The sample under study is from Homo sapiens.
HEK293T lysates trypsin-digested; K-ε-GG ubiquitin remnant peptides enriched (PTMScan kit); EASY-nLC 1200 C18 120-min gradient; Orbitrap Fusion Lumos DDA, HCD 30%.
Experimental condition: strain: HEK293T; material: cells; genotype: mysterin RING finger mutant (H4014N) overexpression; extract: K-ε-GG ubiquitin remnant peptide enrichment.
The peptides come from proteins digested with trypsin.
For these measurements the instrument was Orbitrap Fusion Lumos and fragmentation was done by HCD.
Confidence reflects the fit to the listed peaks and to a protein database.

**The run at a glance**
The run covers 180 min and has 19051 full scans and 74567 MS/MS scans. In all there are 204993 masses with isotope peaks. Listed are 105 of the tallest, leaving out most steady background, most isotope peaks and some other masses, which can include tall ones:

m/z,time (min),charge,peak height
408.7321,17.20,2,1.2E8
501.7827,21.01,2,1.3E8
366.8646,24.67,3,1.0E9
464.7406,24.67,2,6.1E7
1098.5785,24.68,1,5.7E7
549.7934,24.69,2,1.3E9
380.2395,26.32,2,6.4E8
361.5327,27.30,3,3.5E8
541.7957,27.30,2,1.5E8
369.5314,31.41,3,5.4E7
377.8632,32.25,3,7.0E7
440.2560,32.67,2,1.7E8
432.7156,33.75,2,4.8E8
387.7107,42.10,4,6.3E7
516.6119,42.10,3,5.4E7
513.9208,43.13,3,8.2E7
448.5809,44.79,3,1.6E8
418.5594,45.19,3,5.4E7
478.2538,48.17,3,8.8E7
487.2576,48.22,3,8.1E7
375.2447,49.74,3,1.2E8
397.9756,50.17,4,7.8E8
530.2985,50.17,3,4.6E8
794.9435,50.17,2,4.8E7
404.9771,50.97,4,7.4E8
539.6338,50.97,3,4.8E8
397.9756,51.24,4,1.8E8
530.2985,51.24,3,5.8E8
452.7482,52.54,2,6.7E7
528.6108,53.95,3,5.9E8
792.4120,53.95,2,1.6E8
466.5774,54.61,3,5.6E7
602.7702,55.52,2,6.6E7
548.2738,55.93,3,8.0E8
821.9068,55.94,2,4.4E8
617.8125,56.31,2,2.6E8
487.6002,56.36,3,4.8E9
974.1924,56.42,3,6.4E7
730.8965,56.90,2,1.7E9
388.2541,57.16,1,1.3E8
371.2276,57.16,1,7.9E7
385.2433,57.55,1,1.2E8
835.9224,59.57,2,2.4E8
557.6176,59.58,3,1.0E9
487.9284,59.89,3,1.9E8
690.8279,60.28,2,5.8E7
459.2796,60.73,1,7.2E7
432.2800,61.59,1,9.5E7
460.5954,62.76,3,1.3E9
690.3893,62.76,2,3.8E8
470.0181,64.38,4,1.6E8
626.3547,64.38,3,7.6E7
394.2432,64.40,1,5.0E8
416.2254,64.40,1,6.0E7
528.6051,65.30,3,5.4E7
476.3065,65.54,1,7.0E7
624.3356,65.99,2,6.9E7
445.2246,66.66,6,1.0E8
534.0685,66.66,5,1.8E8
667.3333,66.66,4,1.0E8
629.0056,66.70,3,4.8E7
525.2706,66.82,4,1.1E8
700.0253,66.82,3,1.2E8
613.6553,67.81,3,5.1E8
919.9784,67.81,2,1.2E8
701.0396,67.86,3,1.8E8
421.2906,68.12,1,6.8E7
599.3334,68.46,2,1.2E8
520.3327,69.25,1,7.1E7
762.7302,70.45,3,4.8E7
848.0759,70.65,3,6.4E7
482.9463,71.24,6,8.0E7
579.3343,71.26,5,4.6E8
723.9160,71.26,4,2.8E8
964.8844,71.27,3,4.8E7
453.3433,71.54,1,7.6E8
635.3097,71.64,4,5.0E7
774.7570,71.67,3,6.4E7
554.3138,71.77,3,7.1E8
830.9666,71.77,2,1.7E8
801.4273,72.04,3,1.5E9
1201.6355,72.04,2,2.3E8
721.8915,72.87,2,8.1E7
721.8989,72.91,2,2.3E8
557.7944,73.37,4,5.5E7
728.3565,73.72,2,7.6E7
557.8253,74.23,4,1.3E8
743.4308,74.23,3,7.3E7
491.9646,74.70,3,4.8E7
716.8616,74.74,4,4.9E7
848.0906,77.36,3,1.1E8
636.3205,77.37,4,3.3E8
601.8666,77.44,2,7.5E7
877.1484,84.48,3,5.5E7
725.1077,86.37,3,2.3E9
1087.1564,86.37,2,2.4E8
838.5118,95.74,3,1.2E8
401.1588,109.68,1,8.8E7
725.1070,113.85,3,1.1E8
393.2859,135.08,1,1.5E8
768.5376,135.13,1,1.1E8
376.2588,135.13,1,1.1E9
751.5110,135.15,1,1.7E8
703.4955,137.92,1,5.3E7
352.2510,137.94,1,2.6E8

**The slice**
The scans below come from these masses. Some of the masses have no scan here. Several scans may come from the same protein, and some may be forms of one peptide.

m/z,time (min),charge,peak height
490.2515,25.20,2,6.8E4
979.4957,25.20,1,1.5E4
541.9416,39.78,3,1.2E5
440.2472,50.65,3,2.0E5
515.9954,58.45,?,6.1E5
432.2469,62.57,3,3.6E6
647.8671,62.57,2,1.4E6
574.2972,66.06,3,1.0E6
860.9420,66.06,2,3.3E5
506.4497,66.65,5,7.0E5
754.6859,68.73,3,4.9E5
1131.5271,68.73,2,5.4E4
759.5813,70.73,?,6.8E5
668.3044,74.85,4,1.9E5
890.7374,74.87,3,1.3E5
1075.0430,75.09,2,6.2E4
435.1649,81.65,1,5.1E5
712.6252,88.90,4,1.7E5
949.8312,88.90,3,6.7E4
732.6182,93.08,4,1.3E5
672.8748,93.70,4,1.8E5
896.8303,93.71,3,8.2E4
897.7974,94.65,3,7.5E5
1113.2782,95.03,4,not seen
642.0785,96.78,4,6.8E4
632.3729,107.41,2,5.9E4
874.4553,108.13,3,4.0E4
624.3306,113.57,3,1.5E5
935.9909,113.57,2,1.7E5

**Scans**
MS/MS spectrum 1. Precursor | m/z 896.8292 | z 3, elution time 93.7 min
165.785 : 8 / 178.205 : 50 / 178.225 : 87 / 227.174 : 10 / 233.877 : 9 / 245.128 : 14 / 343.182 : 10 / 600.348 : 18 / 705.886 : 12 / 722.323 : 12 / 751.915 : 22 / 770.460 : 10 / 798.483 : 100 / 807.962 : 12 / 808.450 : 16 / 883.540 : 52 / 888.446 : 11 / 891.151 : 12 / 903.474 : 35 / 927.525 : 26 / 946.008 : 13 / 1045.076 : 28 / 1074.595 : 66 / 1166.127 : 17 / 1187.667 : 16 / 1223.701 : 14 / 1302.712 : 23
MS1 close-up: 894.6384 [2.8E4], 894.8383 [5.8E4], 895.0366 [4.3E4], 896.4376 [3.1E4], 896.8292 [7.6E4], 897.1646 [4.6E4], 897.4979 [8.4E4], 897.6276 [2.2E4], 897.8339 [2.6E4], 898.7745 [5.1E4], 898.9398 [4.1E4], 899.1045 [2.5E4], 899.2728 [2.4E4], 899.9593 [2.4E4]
Annotation: 798.483 = y7 | 927.525 = y8 | 1074.595 = y9 | 1187.667 = y10 | 1302.712 = y11 | 903.474 = y15^2+ | 1045.076 = y18^2+ | 1166.127 = y19^2+ | 245.128 = b2 | 600.348 = b4 | 770.460 = b6 | 883.540 = b7 | 807.962 = b13^2+ | 946.008 = b15^2+ | 891.151 = precursor-NH3^3+ | 227.174 = internal-LL
Interpretation: FPLK(+114.04)GLLPYDKDLFEPQTALLR
ID confidence: 0.90
Protein: Mediator of RNA polymerase II transcription subunit 23 (MED23, Q9ULK4)

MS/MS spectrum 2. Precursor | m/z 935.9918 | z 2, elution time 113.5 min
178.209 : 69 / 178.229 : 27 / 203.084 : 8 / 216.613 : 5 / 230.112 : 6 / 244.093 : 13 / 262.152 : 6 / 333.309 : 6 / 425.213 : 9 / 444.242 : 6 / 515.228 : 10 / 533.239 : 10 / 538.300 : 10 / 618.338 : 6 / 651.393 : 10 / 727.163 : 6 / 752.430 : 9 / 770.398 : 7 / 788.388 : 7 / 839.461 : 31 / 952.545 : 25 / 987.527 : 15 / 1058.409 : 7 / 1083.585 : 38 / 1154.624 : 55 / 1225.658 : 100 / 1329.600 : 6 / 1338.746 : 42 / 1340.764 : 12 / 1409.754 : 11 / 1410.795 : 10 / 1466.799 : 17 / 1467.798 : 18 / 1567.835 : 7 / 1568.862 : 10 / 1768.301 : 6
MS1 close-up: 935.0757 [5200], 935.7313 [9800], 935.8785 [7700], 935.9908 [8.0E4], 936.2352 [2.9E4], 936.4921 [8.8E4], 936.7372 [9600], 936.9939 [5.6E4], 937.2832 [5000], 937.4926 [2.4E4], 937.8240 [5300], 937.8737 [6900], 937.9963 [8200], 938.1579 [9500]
Annotation: 262.152 = y2 | 425.213 = y3 | 538.300 = y4 | 752.430 = y6 | 839.461 = y7 | 952.545 = y8 | 1083.585 = y9 | 1154.624 = y10 | 1225.658 = y11 | 1338.746 = y12 | 1466.799 = y14 | 1567.835 = y15 | 203.084 = b2 | 533.239 = b6 | 788.388 = b9 | 515.228 = b6-H2O | 770.398 = b9-H2O | 230.112 = internal-TGA | 1467.798 = y14 isotope
Interpretation: AMTTGAIAAMLSTILYSR
ID confidence: 0.99
Protein: Proteasome subunit beta type-1 (PSMB1, P20618)

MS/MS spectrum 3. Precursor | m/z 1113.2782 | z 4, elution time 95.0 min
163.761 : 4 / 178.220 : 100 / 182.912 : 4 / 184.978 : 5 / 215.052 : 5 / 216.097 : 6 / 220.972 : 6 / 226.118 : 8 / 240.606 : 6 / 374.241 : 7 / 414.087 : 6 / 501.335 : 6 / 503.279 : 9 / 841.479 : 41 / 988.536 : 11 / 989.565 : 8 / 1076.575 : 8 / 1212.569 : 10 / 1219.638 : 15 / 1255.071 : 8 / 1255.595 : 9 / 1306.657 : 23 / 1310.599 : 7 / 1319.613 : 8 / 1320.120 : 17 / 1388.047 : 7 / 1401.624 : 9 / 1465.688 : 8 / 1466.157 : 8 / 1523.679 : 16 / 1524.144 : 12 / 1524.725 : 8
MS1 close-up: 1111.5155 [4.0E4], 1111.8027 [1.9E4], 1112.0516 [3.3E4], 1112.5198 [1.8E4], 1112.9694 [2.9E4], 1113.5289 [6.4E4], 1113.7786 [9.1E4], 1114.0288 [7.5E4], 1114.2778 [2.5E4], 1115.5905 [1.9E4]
Annotation: 374.241 = y3 | 503.279 = y4 | 841.479 = y7 | 988.536 = y8 | 1219.638 = y11 | 1306.657 = y12 | 1310.599 = y22^2+ | 216.097 = b2 | 1255.071 = b22^2+ | 1319.613 = b23^2+ | 1465.688 = b25^2+ | 1320.120 = b23^2+ isotope
Interpretation: TNPK(+114.04)GTISVGVDATDLFDRYDEEYEDVSGSSFPQIEINK
ID confidence: 0.90
Protein: DnaJ homolog subfamily C member 11 (DNAJC11, Q9NVH1)

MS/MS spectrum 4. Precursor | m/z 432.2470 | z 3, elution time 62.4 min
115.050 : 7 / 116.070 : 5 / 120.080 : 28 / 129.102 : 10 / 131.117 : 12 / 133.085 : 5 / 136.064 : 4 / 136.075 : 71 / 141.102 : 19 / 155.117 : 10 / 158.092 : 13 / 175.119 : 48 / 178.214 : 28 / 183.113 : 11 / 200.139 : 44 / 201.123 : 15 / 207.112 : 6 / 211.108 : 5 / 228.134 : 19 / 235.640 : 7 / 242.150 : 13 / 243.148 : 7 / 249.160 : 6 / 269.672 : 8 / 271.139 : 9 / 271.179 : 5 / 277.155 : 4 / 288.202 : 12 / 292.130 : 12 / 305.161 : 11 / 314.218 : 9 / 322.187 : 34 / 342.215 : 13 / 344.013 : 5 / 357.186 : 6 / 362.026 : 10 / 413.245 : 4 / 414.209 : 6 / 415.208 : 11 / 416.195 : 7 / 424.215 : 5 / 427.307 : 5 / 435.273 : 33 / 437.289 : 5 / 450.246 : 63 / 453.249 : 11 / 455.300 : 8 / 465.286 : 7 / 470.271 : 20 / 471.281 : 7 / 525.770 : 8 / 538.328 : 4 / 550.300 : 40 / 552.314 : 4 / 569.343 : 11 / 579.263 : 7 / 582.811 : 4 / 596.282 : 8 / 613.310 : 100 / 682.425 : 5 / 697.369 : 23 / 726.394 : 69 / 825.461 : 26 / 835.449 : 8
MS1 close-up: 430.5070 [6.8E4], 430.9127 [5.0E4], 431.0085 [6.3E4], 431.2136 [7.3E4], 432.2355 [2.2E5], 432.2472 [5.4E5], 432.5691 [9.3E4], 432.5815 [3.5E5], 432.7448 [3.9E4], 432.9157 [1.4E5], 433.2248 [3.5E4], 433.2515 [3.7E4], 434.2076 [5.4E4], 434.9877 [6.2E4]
Annotation: 175.119 = y1 | 322.187 = y2 | 450.246 = y3 | 613.310 = y4 | 726.394 = y5 | 825.461 = y6 | 228.134 = b2 | 470.271 = b3 | 235.640 = b3^2+ | 569.343 = b4 | 682.425 = b5 | 158.092 = y1-NH3 | 305.161 = y2-NH3 | 596.282 = y4-NH3 | 211.108 = b2-NH3 | 453.249 = b3-NH3 | 552.314 = b4-NH3 | 200.139 = a2 | 249.160 = internal-LY-CO | 277.155 = internal-LY | 292.130 = internal-YQ | 314.218 = internal-K(+114.04)V-CO | 342.215 = internal-K(+114.04)V | 455.300 = internal-LK(+114.04)V | 120.080 = immonium F | 136.075 = immonium Y
Interpretation: NLK(+114.04)VLYQFR
ID confidence: 0.99
Protein: DnaJ homolog subfamily C member 11 (DNAJC11, Q9NVH1)

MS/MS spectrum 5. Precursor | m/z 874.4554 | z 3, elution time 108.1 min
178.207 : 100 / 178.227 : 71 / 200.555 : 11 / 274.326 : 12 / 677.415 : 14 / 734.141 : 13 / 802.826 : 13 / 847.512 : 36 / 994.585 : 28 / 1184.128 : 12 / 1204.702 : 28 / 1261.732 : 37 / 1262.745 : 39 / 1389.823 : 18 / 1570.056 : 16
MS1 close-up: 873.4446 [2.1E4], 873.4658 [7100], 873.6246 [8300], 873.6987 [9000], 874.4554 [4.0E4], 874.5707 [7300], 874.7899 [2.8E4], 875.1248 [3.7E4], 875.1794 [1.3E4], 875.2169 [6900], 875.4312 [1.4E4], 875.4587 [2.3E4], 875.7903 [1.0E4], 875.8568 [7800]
Annotation: 677.415 = y4 | 847.512 = y6 | 994.585 = y7 | 1204.702 = y9 | 1261.732 = y10 | 1389.823 = y11 | 1262.745 = y10 isotope
Interpretation: GWGELEFGAGDLQGPLFGLK(+114.04)LFR
ID confidence: 0.90
Protein: DnaJ homolog subfamily C member 11 (DNAJC11, Q9NVH1)

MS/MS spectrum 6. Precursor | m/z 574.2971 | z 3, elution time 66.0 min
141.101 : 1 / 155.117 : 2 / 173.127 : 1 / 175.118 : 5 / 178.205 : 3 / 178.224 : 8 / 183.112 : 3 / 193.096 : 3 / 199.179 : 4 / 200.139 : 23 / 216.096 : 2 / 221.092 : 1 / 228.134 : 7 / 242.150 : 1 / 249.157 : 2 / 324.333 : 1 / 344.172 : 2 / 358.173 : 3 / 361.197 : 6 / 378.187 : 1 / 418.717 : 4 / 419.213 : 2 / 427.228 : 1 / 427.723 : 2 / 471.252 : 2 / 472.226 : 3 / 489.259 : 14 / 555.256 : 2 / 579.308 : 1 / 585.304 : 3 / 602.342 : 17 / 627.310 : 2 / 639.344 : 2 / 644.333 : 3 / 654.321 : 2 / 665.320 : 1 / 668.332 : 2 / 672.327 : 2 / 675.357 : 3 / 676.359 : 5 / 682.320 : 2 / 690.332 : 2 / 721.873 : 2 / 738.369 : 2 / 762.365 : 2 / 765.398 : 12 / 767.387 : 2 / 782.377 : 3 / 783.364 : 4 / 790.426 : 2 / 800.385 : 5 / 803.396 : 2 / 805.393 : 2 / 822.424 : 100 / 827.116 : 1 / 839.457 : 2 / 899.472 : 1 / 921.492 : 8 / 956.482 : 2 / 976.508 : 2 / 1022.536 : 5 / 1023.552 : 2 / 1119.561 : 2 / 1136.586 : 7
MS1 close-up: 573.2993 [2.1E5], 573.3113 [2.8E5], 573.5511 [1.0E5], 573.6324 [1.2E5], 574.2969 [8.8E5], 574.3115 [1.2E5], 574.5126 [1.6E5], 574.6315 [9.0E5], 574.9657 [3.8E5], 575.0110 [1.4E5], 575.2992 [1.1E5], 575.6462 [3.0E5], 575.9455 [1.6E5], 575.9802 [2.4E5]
Annotation: 175.118 = y1 | 361.197 = y2 | 489.259 = y3 | 602.342 = y4 | 765.398 = y5 | 822.424 = y6 | 921.492 = y7 | 1022.536 = y8 | 1136.586 = y9 | 228.134 = b2 | 585.304 = b4 | 800.385 = b6 | 899.472 = b7 | 956.482 = b8 | 1119.561 = b9 | 344.172 = y2-NH3 | 472.226 = y3-NH3 | 805.393 = y6-NH3 | 738.369 = y11-H2O^2+ | 682.320 = b5-NH3 | 782.377 = b6-H2O | 783.364 = b6-NH3 | 672.327 = b11-NH3^2+ | 200.139 = a2 | 193.096 = internal-GY-CO | 216.096 = internal-NT | 221.092 = internal-GY | 242.150 = internal-LQ | 358.173 = internal-DK(+114.04) | 471.252 = internal-LDK(+114.04)
Interpretation: NLDK(+114.04)NTVGYLQWR
ID confidence: 0.99
Protein: DnaJ homolog subfamily C member 11 (DNAJC11, Q9NVH1)

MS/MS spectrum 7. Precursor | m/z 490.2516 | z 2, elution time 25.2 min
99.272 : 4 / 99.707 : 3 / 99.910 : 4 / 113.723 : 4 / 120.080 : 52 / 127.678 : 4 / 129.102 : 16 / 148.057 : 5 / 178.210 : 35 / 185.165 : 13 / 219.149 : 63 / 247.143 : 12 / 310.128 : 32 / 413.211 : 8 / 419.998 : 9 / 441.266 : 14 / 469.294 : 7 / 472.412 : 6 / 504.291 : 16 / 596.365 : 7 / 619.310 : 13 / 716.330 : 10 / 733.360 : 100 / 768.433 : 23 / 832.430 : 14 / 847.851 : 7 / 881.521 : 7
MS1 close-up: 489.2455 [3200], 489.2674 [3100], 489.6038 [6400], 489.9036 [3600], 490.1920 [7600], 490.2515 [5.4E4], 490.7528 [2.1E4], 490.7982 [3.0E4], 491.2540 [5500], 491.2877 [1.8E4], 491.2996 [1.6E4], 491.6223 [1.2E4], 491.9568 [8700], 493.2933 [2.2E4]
Annotation: 504.291 = y3 | 619.310 = y4 | 733.360 = y5 | 832.430 = y6 | 247.143 = b2 | 716.330 = y5-NH3 | 219.149 = a2 | 120.080 = immonium F
Interpretation: FVNDK(+114.04)SR
ID confidence: 0.99
Protein: DnaJ homolog subfamily C member 11 (DNAJC11, Q9NVH1)

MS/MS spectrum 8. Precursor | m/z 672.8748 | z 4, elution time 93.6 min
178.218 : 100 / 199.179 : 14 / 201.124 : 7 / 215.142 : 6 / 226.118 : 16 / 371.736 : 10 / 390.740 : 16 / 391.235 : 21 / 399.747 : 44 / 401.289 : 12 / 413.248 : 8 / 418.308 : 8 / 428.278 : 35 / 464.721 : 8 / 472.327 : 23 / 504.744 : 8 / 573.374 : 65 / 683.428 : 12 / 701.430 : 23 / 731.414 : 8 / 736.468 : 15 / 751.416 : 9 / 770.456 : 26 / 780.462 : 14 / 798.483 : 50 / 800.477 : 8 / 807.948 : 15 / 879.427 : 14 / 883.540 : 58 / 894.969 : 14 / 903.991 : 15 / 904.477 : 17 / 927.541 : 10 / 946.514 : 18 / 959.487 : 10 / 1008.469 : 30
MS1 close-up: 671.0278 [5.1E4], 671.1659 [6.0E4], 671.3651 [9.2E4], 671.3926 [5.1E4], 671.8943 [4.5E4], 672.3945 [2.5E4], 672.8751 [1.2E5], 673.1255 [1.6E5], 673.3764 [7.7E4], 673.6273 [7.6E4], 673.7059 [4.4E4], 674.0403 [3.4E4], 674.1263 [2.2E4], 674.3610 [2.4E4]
Same neutral mass as scan 1, at another charge and at about the same time. Recurring here: scan 1's b6, b7, b13^2+, y7 and y8.
Annotation: 401.289 = y3 | 472.327 = y4 | 573.374 = y5 | 701.430 = y6 | 798.483 = y7 | 399.747 = y7^2+ | 927.541 = y8 | 770.456 = b6 | 883.540 = b7 | 751.416 = b12^2+ | 807.948 = b13^2+ | 683.428 = y6-H2O | 780.462 = y7-H2O | 390.740 = y7-H2O^2+ | 391.235 = y7-NH3^2+ | 894.969 = y15-NH3^2+ | 226.118 = internal-PQ
Interpretation: FPLK(+114.04)GLLPYDKDLFEPQTALLR
ID confidence: 0.90
Protein: Mediator of RNA polymerase II transcription subunit 23 (MED23, Q9ULK4)

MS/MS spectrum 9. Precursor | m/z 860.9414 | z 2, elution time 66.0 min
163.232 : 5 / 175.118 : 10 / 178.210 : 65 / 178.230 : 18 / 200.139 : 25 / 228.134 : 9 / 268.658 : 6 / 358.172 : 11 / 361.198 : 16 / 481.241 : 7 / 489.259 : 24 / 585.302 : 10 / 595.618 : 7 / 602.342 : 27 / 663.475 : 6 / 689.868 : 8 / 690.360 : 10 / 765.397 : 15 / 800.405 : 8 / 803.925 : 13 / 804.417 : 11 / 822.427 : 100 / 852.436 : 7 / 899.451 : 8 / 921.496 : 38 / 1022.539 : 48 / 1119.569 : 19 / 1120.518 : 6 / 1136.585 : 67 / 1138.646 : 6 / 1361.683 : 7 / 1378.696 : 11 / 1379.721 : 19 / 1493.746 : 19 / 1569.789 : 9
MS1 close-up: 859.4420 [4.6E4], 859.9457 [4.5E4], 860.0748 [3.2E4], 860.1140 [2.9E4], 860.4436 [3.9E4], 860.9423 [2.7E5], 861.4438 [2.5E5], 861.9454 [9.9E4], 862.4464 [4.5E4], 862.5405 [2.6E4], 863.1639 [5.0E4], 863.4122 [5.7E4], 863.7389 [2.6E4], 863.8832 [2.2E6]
The same neutral mass as scan 6, in a different charge state and at about the same time. Recurring here: that scan's y2, y3, y4, y5, y6, y7, y8 and y9.
Annotation: 175.118 = y1 | 361.198 = y2 | 489.259 = y3 | 602.342 = y4 | 765.397 = y5 | 822.427 = y6 | 921.496 = y7 | 1022.539 = y8 | 1136.585 = y9 | 1378.696 = y10 | 689.868 = y10^2+ | 1493.746 = y11 | 803.925 = y12^2+ | 228.134 = b2 | 585.302 = b4 | 800.405 = b6 | 899.451 = b7 | 1119.569 = y9-NH3 | 1361.683 = y10-NH3 | 200.139 = a2 | 852.436 = precursor-NH3^2+ | 358.172 = internal-DK(+114.04)
Interpretation: NLDK(+114.04)NTVGYLQWR
ID confidence: 0.99
Protein: DnaJ homolog subfamily C member 11 (DNAJC11, Q9NVH1)

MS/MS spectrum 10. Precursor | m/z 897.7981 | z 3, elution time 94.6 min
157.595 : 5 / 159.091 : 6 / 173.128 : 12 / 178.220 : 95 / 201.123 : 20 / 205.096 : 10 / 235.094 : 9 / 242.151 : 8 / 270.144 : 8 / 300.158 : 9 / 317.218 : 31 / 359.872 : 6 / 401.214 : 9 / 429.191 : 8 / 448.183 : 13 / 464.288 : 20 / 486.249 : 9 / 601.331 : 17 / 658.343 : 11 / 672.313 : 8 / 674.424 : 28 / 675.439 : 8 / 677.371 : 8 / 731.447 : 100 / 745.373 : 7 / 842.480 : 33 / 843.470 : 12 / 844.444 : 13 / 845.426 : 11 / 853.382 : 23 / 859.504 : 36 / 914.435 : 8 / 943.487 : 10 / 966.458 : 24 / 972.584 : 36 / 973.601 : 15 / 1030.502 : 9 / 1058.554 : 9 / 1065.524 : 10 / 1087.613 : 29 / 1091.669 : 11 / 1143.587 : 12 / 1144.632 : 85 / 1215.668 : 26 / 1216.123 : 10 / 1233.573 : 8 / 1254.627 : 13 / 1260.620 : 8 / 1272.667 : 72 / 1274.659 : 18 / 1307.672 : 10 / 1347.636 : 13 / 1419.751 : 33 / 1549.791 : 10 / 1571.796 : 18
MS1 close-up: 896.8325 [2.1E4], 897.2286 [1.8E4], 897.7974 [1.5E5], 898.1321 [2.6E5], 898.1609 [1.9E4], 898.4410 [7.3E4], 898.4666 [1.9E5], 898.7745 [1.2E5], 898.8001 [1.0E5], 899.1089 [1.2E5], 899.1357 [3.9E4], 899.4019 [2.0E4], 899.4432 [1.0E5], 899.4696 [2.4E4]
Annotation: 317.218 = y3 | 464.288 = y4 | 674.424 = y6 | 731.447 = y7 | 859.504 = y8 | 972.584 = y9 | 1087.613 = y10 | 1144.632 = y11 | 1215.668 = y12 | 1419.751 = y14 | 201.123 = b2 | 601.331 = b5 | 658.343 = b6 | 844.444 = b7 | 1030.502 = b9 | 1143.587 = b10 | 842.480 = y8-NH3 | 270.144 = b3-H2O | 1254.627 = b11-H2O | 173.128 = a2 | 205.096 = internal-FG | 242.151 = internal-LQ | 300.158 = internal-GEL | 401.214 = internal-SAK(+114.04) | 486.249 = internal-K(+114.04)GW | 159.091 = immonium W
Interpretation: VTSAK(+114.04)GWGELEFGAGDLQGPLFGLK
ID confidence: 0.99
Protein: DnaJ homolog subfamily C member 11 (DNAJC11, Q9NVH1)

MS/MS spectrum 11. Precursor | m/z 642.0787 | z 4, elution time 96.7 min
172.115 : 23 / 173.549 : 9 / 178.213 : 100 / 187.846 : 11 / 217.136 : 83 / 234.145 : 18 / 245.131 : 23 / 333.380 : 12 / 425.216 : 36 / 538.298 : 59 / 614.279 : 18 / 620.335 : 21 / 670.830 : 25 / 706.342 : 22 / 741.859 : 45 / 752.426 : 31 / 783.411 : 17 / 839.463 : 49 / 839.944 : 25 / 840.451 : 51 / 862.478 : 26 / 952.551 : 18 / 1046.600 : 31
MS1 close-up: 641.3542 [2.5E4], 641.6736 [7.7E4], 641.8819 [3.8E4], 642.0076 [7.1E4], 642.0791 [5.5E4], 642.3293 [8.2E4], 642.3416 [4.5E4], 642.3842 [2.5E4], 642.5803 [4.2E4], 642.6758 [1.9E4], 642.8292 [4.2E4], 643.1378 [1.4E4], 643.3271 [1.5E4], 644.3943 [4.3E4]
Compared with scan 2, this peptide measures about 694.32 Da heavier. Shared peaks include that scan's y3, y4, y6, y7 and y8.
Annotation: 425.216 = y3 | 538.298 = y4 | 752.426 = y6 | 839.463 = y7 | 952.551 = y8 | 614.279 = b11^2+ | 670.830 = b12^2+ | 706.342 = b13^2+ | 741.859 = b14^2+ | 217.136 = internal-ML-CO | 245.131 = internal-ML
Interpretation: HSNNK(+114.04)AMTTGAIAAMLSTILYSR
ID confidence: 0.90
Protein: Proteasome subunit beta type-1 (PSMB1, P20618)

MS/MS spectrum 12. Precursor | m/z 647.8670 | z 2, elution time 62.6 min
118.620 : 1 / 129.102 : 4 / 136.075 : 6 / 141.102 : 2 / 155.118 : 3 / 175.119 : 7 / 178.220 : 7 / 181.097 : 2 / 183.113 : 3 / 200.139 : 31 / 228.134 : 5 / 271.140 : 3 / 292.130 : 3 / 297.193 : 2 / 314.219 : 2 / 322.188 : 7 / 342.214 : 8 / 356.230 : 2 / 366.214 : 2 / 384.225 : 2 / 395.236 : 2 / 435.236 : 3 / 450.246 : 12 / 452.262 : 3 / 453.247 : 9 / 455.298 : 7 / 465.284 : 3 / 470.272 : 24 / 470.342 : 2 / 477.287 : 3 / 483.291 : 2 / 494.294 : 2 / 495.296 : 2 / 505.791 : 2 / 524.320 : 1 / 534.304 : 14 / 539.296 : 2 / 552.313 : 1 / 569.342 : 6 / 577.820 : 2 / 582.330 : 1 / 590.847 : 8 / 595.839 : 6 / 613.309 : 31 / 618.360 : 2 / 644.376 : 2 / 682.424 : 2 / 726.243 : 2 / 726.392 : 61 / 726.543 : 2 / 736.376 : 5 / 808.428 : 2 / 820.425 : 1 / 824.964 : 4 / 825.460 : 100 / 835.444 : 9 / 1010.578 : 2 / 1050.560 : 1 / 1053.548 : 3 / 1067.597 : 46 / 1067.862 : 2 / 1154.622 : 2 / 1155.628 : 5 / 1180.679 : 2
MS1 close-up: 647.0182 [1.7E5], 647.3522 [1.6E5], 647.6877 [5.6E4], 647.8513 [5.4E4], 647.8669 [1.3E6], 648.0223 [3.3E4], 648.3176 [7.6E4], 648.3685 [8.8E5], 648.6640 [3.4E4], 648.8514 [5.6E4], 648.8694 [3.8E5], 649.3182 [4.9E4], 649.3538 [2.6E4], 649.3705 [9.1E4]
Same neutral mass as scan 4, at another charge and at about the same time. Shared peaks include scan 4's b4, b5, y1, y2, y3, y4, y5 and y6.
Annotation: 175.119 = y1 | 322.188 = y2 | 450.246 = y3 | 613.309 = y4 | 726.392 = y5 | 825.460 = y6 | 1067.597 = y7 | 534.304 = y7^2+ | 1180.679 = y8 | 590.847 = y8^2+ | 228.134 = b2 | 470.272 = b3 | 569.342 = b4 | 682.424 = b5 | 808.428 = y6-NH3 | 582.330 = y8-NH3^2+ | 452.262 = b3-H2O | 453.247 = b3-NH3 | 552.313 = b4-NH3 | 200.139 = a2 | 292.130 = internal-YQ | 314.219 = internal-K(+114.04)V-CO | 342.214 = internal-K(+114.04)V | 356.230 = internal-LK(+114.04) | 455.298 = internal-LK(+114.04)V | 618.360 = internal-K(+114.04)VLY | 136.075 = immonium Y
Interpretation: NLK(+114.04)VLYQFR
ID confidence: 0.99
Protein: DnaJ homolog subfamily C member 11 (DNAJC11, Q9NVH1)

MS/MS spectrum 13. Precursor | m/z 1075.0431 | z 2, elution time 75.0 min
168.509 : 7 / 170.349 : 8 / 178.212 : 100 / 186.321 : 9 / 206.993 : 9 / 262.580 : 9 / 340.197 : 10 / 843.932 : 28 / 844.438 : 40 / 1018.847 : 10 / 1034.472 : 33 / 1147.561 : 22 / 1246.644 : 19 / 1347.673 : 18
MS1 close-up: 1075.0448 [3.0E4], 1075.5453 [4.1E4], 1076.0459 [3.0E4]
Annotation: 1034.472 = y9 | 1147.561 = y10 | 1246.644 = y11 | 1347.673 = y12 | 843.932 = y14^2+ | 844.438 = y14^2+ isotope
Interpretation: FLSDPK(+114.04)TVLSAESEELNR
ID confidence: 0.90
Protein: Mediator of RNA polymerase II transcription subunit 23 (MED23, Q9ULK4)

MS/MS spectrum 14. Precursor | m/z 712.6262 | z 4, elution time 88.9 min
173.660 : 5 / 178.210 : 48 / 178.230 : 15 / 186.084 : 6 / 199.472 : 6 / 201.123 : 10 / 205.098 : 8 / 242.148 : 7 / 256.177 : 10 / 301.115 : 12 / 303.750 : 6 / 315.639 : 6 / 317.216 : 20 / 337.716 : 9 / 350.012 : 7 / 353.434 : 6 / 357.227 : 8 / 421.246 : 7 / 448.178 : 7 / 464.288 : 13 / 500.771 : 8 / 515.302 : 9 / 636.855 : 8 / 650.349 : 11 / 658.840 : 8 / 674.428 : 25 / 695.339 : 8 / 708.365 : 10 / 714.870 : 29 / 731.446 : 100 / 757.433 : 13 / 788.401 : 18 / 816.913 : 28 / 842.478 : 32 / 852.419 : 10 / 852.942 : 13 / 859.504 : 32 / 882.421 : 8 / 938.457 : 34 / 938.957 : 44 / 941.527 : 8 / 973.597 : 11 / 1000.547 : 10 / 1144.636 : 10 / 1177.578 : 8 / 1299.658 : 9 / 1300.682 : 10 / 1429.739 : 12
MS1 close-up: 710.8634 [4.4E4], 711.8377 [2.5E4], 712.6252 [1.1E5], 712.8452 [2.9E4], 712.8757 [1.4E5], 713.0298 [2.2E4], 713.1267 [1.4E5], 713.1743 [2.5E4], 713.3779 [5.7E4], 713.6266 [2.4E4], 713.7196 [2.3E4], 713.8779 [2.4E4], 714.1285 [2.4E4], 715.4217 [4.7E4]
Compared with scan 10, this peptide measures about 156.10 Da heavier. Recurring here: that scan's y3, y4, y6, y7, y8 and y11. Moved by the same mass: scan 10's b2 to 357.227 (b3 here), b5 to 757.433 (b6 here), b7 to 1000.547 (b8 here).
Annotation: 317.216 = y3 | 464.288 = y4 | 674.428 = y6 | 337.716 = y6^2+ | 731.446 = y7 | 859.504 = y8 | 1144.636 = y11 | 636.855 = y13^2+ | 256.177 = b2 | 357.227 = b3 | 515.302 = b5 | 757.433 = b6 | 1000.547 = b8 | 500.771 = b8^2+ | 1299.658 = b11 | 650.349 = b11^2+ | 714.870 = b12^2+ | 788.401 = b13^2+ | 816.913 = b14^2+ | 852.419 = b15^2+ | 938.457 = b17^2+ | 842.478 = y8-NH3 | 708.365 = precursor-NH3^4+ | 201.123 = internal-VT | 205.098 = internal-FG | 242.148 = internal-LQ | 301.115 = internal-GAGD | 938.957 = b17^2+ isotope
Interpretation: RVTSAK(+114.04)GWGELEFGAGDLQGPLFGLK
ID confidence: 0.99
Protein: DnaJ homolog subfamily C member 11 (DNAJC11, Q9NVH1)

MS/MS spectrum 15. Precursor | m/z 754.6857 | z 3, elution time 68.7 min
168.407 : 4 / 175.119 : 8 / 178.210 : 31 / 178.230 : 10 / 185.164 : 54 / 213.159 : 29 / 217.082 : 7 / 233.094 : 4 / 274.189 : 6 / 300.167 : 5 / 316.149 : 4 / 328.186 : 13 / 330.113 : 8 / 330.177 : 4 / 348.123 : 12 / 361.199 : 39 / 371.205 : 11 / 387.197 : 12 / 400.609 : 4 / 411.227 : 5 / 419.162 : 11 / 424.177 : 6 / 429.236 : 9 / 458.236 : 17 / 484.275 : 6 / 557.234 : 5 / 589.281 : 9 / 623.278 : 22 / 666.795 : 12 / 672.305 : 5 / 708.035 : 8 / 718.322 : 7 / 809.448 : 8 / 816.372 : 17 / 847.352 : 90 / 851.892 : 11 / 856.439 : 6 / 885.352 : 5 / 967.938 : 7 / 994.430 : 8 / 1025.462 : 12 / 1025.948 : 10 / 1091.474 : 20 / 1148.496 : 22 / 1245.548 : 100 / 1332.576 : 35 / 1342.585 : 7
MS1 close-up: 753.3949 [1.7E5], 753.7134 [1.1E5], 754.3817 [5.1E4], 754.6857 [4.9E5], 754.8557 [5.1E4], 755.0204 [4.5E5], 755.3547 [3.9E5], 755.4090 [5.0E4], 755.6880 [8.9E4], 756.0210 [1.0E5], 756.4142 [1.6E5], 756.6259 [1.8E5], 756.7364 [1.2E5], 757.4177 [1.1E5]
Annotation: 175.119 = y1 | 361.199 = y2 | 847.352 = y6 | 424.177 = y6^2+ | 994.430 = y7 | 1091.474 = y8 | 1148.496 = y9 | 1245.548 = y10 | 623.278 = y10^2+ | 1332.576 = y11 | 666.795 = y11^2+ | 816.372 = y13^2+ | 851.892 = y14^2+ | 967.938 = y16^2+ | 1025.462 = y17^2+ | 213.159 = b2 | 328.186 = b3 | 429.236 = b4 | 411.227 = b4-H2O | 185.164 = a2 | 217.082 = internal-DT | 233.094 = internal-TM | 300.167 = internal-GK(+114.04) | 316.149 = internal-VDT | 330.113 = internal-DTM-H2O | 330.177 = internal-K(+114.04)S | 348.123 = internal-DTM | 371.205 = internal-AGK(+114.04) | 387.197 = internal-GK(+114.04)S | 419.162 = internal-DTMA | 458.236 = internal-AGK(+114.04)S
Interpretation: LVDTMAGK(+114.04)SPGPFPNC(+57.02)DWR
ID confidence: 0.99
Protein: Mediator of RNA polymerase II transcription subunit 23 (MED23, Q9ULK4)

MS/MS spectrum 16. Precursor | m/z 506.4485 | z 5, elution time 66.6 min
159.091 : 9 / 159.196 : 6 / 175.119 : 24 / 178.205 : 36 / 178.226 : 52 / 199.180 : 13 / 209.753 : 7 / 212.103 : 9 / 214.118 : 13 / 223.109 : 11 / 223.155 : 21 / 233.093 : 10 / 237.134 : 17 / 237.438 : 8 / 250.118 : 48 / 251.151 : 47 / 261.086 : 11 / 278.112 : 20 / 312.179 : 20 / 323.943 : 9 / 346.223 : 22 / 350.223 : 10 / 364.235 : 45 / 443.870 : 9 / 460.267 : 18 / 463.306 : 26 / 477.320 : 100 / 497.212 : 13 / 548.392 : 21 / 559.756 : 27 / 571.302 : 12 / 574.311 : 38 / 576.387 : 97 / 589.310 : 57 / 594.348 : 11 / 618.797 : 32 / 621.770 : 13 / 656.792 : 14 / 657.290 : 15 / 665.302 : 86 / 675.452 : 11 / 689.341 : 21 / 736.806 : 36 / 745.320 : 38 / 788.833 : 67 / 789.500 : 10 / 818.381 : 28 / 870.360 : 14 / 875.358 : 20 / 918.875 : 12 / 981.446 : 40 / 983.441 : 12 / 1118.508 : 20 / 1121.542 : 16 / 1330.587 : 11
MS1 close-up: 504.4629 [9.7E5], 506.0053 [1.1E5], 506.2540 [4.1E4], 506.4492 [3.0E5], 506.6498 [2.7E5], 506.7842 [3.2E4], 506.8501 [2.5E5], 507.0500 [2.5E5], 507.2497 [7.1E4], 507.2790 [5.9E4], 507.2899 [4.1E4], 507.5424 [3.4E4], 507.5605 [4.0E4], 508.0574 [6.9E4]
Annotation: 175.119 = y1 | 312.179 = y2 | 574.311 = y4 | 689.341 = y5 | 818.381 = y6 | 981.446 = y7 | 1118.508 = y8 | 559.756 = y8^2+ | 665.302 = y10^2+ | 443.870 = y10^3+ | 745.320 = y11^2+ | 497.212 = y11^3+ | 788.833 = y12^2+ | 870.360 = y13^2+ | 251.151 = b2 | 364.235 = b3 | 477.320 = b4 | 576.387 = b5 | 675.452 = b6 | 789.500 = b7 | 656.792 = y10-NH3^2+ | 736.806 = y11-NH3^2+ | 918.875 = y14-NH3^2+ | 346.223 = b3-H2O | 223.155 = a2 | 548.392 = a5 | 212.103 = internal-PN | 214.118 = internal-VN | 237.134 = internal-VH | 250.118 = internal-NY-CO | 278.112 = internal-NY | 657.290 = y10-NH3^2+ isotope
Interpretation: HLILVVNYSC(+57.02)PNHYEDYVHR
ID confidence: 0.99
Protein: Probable ATP-dependent RNA helicase DDX46 (DDX46, Q7L014)

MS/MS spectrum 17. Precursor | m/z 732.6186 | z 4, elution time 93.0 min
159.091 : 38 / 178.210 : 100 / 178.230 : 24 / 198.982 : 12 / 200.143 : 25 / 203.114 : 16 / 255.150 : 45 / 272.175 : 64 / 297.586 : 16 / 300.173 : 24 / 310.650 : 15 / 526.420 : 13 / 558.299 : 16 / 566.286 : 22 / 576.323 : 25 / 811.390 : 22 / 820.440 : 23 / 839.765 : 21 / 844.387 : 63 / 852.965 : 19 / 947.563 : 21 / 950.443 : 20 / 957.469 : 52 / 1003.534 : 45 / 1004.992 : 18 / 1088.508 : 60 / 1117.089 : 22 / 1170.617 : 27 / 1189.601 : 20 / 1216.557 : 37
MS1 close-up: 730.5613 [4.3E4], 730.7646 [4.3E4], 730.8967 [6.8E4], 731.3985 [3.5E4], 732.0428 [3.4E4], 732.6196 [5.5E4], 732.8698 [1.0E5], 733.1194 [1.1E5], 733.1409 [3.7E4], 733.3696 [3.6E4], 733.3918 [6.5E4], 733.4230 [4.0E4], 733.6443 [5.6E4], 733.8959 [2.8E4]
Annotation: 566.286 = y4 | 844.387 = y6 | 957.469 = y7 | 1088.508 = y8 | 1216.557 = y9 | 1189.601 = y19^2+ | 300.173 = b2 | 272.175 = a2 | 159.091 = immonium W
Interpretation: WLSYTLGVHVNQAK(+114.04)QMLYDYVER
ID confidence: 0.90
Protein: DNA polymerase delta subunit 3 (POLD3, Q15054)

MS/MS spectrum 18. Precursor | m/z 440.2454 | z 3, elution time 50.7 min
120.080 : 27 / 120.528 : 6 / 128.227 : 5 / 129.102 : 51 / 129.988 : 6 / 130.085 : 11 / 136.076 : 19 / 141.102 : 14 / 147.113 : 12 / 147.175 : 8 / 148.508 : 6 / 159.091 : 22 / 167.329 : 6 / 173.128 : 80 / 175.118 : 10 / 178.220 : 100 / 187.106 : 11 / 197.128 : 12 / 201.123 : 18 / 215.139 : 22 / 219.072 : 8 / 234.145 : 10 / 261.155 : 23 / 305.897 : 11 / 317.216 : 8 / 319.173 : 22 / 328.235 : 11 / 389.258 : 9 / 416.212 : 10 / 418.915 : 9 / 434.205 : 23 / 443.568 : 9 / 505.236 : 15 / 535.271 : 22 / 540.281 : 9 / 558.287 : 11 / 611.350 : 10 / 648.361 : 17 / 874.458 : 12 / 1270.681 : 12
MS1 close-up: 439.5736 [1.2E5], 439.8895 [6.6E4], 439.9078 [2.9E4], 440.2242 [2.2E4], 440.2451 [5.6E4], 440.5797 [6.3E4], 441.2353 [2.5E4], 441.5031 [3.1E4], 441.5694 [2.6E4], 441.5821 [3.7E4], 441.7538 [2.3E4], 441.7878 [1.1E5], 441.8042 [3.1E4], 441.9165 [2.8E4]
Annotation: 147.113 = y1 | 234.145 = y2 | 535.271 = y5 | 648.361 = y6 | 558.287 = b4 | 129.102 = y1-H2O | 130.085 = y1-NH3 | 416.212 = y4-H2O | 540.281 = b4-H2O
Interpretation: DSK(+114.04)LILTEASK
ID confidence: 0.90
Protein: DnaJ homolog subfamily C member 11 (DNAJC11, Q9NVH1)

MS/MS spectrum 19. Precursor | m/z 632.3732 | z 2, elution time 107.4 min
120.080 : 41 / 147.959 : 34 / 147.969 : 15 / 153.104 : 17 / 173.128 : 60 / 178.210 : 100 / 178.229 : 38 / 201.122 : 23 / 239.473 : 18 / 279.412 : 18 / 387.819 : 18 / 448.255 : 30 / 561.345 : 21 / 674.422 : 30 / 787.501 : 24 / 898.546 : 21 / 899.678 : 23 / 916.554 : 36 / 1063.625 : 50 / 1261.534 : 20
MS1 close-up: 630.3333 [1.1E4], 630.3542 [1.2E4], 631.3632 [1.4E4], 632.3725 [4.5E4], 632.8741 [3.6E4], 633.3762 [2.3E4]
Annotation: 448.255 = y4 | 561.345 = y5 | 674.422 = y6 | 787.501 = y7 | 916.554 = y8 | 1063.625 = y9 | 201.122 = b2 | 898.546 = y8-H2O | 173.128 = a2 | 120.080 = immonium F
Interpretation: SLFEILILMGK
ID confidence: 0.99
Protein: 52 kDa repressor of the inhibitor of the protein kinase (THAP12, O43422)

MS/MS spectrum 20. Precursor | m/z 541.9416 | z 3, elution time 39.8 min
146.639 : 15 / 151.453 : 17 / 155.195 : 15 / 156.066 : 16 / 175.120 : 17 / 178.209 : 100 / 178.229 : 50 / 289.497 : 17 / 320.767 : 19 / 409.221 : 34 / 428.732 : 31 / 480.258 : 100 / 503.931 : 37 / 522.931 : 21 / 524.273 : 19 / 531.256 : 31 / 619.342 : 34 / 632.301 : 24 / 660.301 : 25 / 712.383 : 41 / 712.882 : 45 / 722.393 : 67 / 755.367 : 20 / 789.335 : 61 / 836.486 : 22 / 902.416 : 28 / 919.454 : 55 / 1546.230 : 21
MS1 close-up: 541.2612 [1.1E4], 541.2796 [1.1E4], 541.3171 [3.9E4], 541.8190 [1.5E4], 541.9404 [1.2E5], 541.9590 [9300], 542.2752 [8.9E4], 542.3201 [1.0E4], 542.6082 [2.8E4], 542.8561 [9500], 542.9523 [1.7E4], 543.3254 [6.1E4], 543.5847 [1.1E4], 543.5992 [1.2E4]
Annotation: 175.120 = y1 | 409.221 = y3 | 480.258 = y4 | 722.393 = y5 | 531.256 = b5 | 660.301 = b6 | 789.335 = b7 | 902.416 = b8 | 632.301 = a6
Interpretation: REASSEELK(+114.04)AAYR
ID confidence: 0.99
Protein: DnaJ homolog subfamily C member 11 (DNAJC11, Q9NVH1)

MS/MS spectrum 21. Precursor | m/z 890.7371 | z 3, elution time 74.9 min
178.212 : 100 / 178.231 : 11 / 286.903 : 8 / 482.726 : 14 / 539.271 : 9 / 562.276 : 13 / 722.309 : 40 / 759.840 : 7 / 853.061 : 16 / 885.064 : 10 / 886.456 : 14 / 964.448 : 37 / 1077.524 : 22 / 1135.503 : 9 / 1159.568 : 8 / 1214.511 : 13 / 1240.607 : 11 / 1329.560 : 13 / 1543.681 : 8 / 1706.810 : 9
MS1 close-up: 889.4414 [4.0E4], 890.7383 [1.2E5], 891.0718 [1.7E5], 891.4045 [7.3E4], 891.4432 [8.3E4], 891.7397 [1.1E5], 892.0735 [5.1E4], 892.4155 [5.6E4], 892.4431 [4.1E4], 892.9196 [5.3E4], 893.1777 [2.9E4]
Annotation: 562.276 = y5 | 722.309 = y6 | 964.448 = y7 | 482.726 = y7^2+ | 1077.524 = y8 | 539.271 = y8^2+ | 1240.607 = y9 | 1543.681 = y12 | 1329.560 = b11 | 885.064 = precursor-NH3^3+
Interpretation: DNRPQGWC(+57.02)LSDTYLK(+114.04)C(+57.02)AMNAR
ID confidence: 0.90
Protein: Mediator of RNA polymerase II transcription subunit 23 (MED23, Q9ULK4)

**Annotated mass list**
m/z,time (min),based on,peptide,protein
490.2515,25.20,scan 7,FVNDK(+114.04)SR,DNAJC11
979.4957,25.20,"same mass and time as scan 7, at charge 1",FVNDK(+114.04)SR,DNAJC11
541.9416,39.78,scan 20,REASSEELK(+114.04)AAYR,DNAJC11
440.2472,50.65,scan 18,DSK(+114.04)LILTEASK,DNAJC11
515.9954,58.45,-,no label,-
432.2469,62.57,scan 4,NLK(+114.04)VLYQFR,DNAJC11
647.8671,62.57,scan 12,NLK(+114.04)VLYQFR,DNAJC11
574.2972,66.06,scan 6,NLDK(+114.04)NTVGYLQWR,DNAJC11
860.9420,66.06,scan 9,NLDK(+114.04)NTVGYLQWR,DNAJC11
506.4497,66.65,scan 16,HLILVVNYSC(+57.02)PNHYEDYVHR,DDX46
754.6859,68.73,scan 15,LVDTMAGK(+114.04)SPGPFPNC(+57.02)DWR,MED23
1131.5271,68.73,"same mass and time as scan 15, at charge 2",LVDTMAGK(+114.04)SPGPFPNC(+57.02)DWR,MED23
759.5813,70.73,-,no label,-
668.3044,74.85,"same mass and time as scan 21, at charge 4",DNRPQGWC(+57.02)LSDTYLK(+114.04)C(+57.02)AMNAR,MED23
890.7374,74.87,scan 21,DNRPQGWC(+57.02)LSDTYLK(+114.04)C(+57.02)AMNAR,MED23
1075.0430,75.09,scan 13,FLSDPK(+114.04)TVLSAESEELNR,MED23
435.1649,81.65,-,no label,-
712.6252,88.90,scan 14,RVTSAK(+114.04)GWGELEFGAGDLQGPLFGLK,DNAJC11
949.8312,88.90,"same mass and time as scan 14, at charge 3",RVTSAK(+114.04)GWGELEFGAGDLQGPLFGLK,DNAJC11
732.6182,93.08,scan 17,WLSYTLGVHVNQAK(+114.04)QMLYDYVER,POLD3
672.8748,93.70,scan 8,FPLK(+114.04)GLLPYDKDLFEPQTALLR,MED23
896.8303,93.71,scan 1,FPLK(+114.04)GLLPYDKDLFEPQTALLR,MED23
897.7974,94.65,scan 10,VTSAK(+114.04)GWGELEFGAGDLQGPLFGLK,DNAJC11
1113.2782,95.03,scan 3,TNPK(+114.04)GTISVGVDATDLFDRYDEEYEDVSGSSFPQIEINK,DNAJC11
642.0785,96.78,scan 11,HSNNK(+114.04)AMTTGAIAAMLSTILYSR,PSMB1
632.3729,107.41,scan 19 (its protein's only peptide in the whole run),SLFEILILMGK,THAP12 (rests on one peptide)
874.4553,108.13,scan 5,GWGELEFGAGDLQGPLFGLK(+114.04)LFR,DNAJC11
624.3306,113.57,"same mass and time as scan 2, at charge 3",AMTTGAIAAMLSTILYSR,PSMB1
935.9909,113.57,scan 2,AMTTGAIAAMLSTILYSR,PSMB1

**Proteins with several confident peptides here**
- Scans 1, 8, 13, 15 and 21: 4 peptides of Mediator of RNA polymerase II transcription subunit 23 (MED23, Q9ULK4). These scans cover residues 250-271, 668-685, 1036-1056 and 1075-1093 of its 1368 residues.
- Scans 2 and 11: 2 peptides of Proteasome subunit beta type-1 (PSMB1, P20618). These scans cover residues 105-127 of its 241 residues.
- Scans 3, 4, 5, 6, 7, 9, 10, 12, 14, 18 and 20: 9 peptides of DnaJ homolog subfamily C member 11 (DNAJC11, Q9NVH1). These scans cover residues 23-35, 123-161, 201-229, 261-273, 472-478, 498-508 and 524-532 of its 559 residues.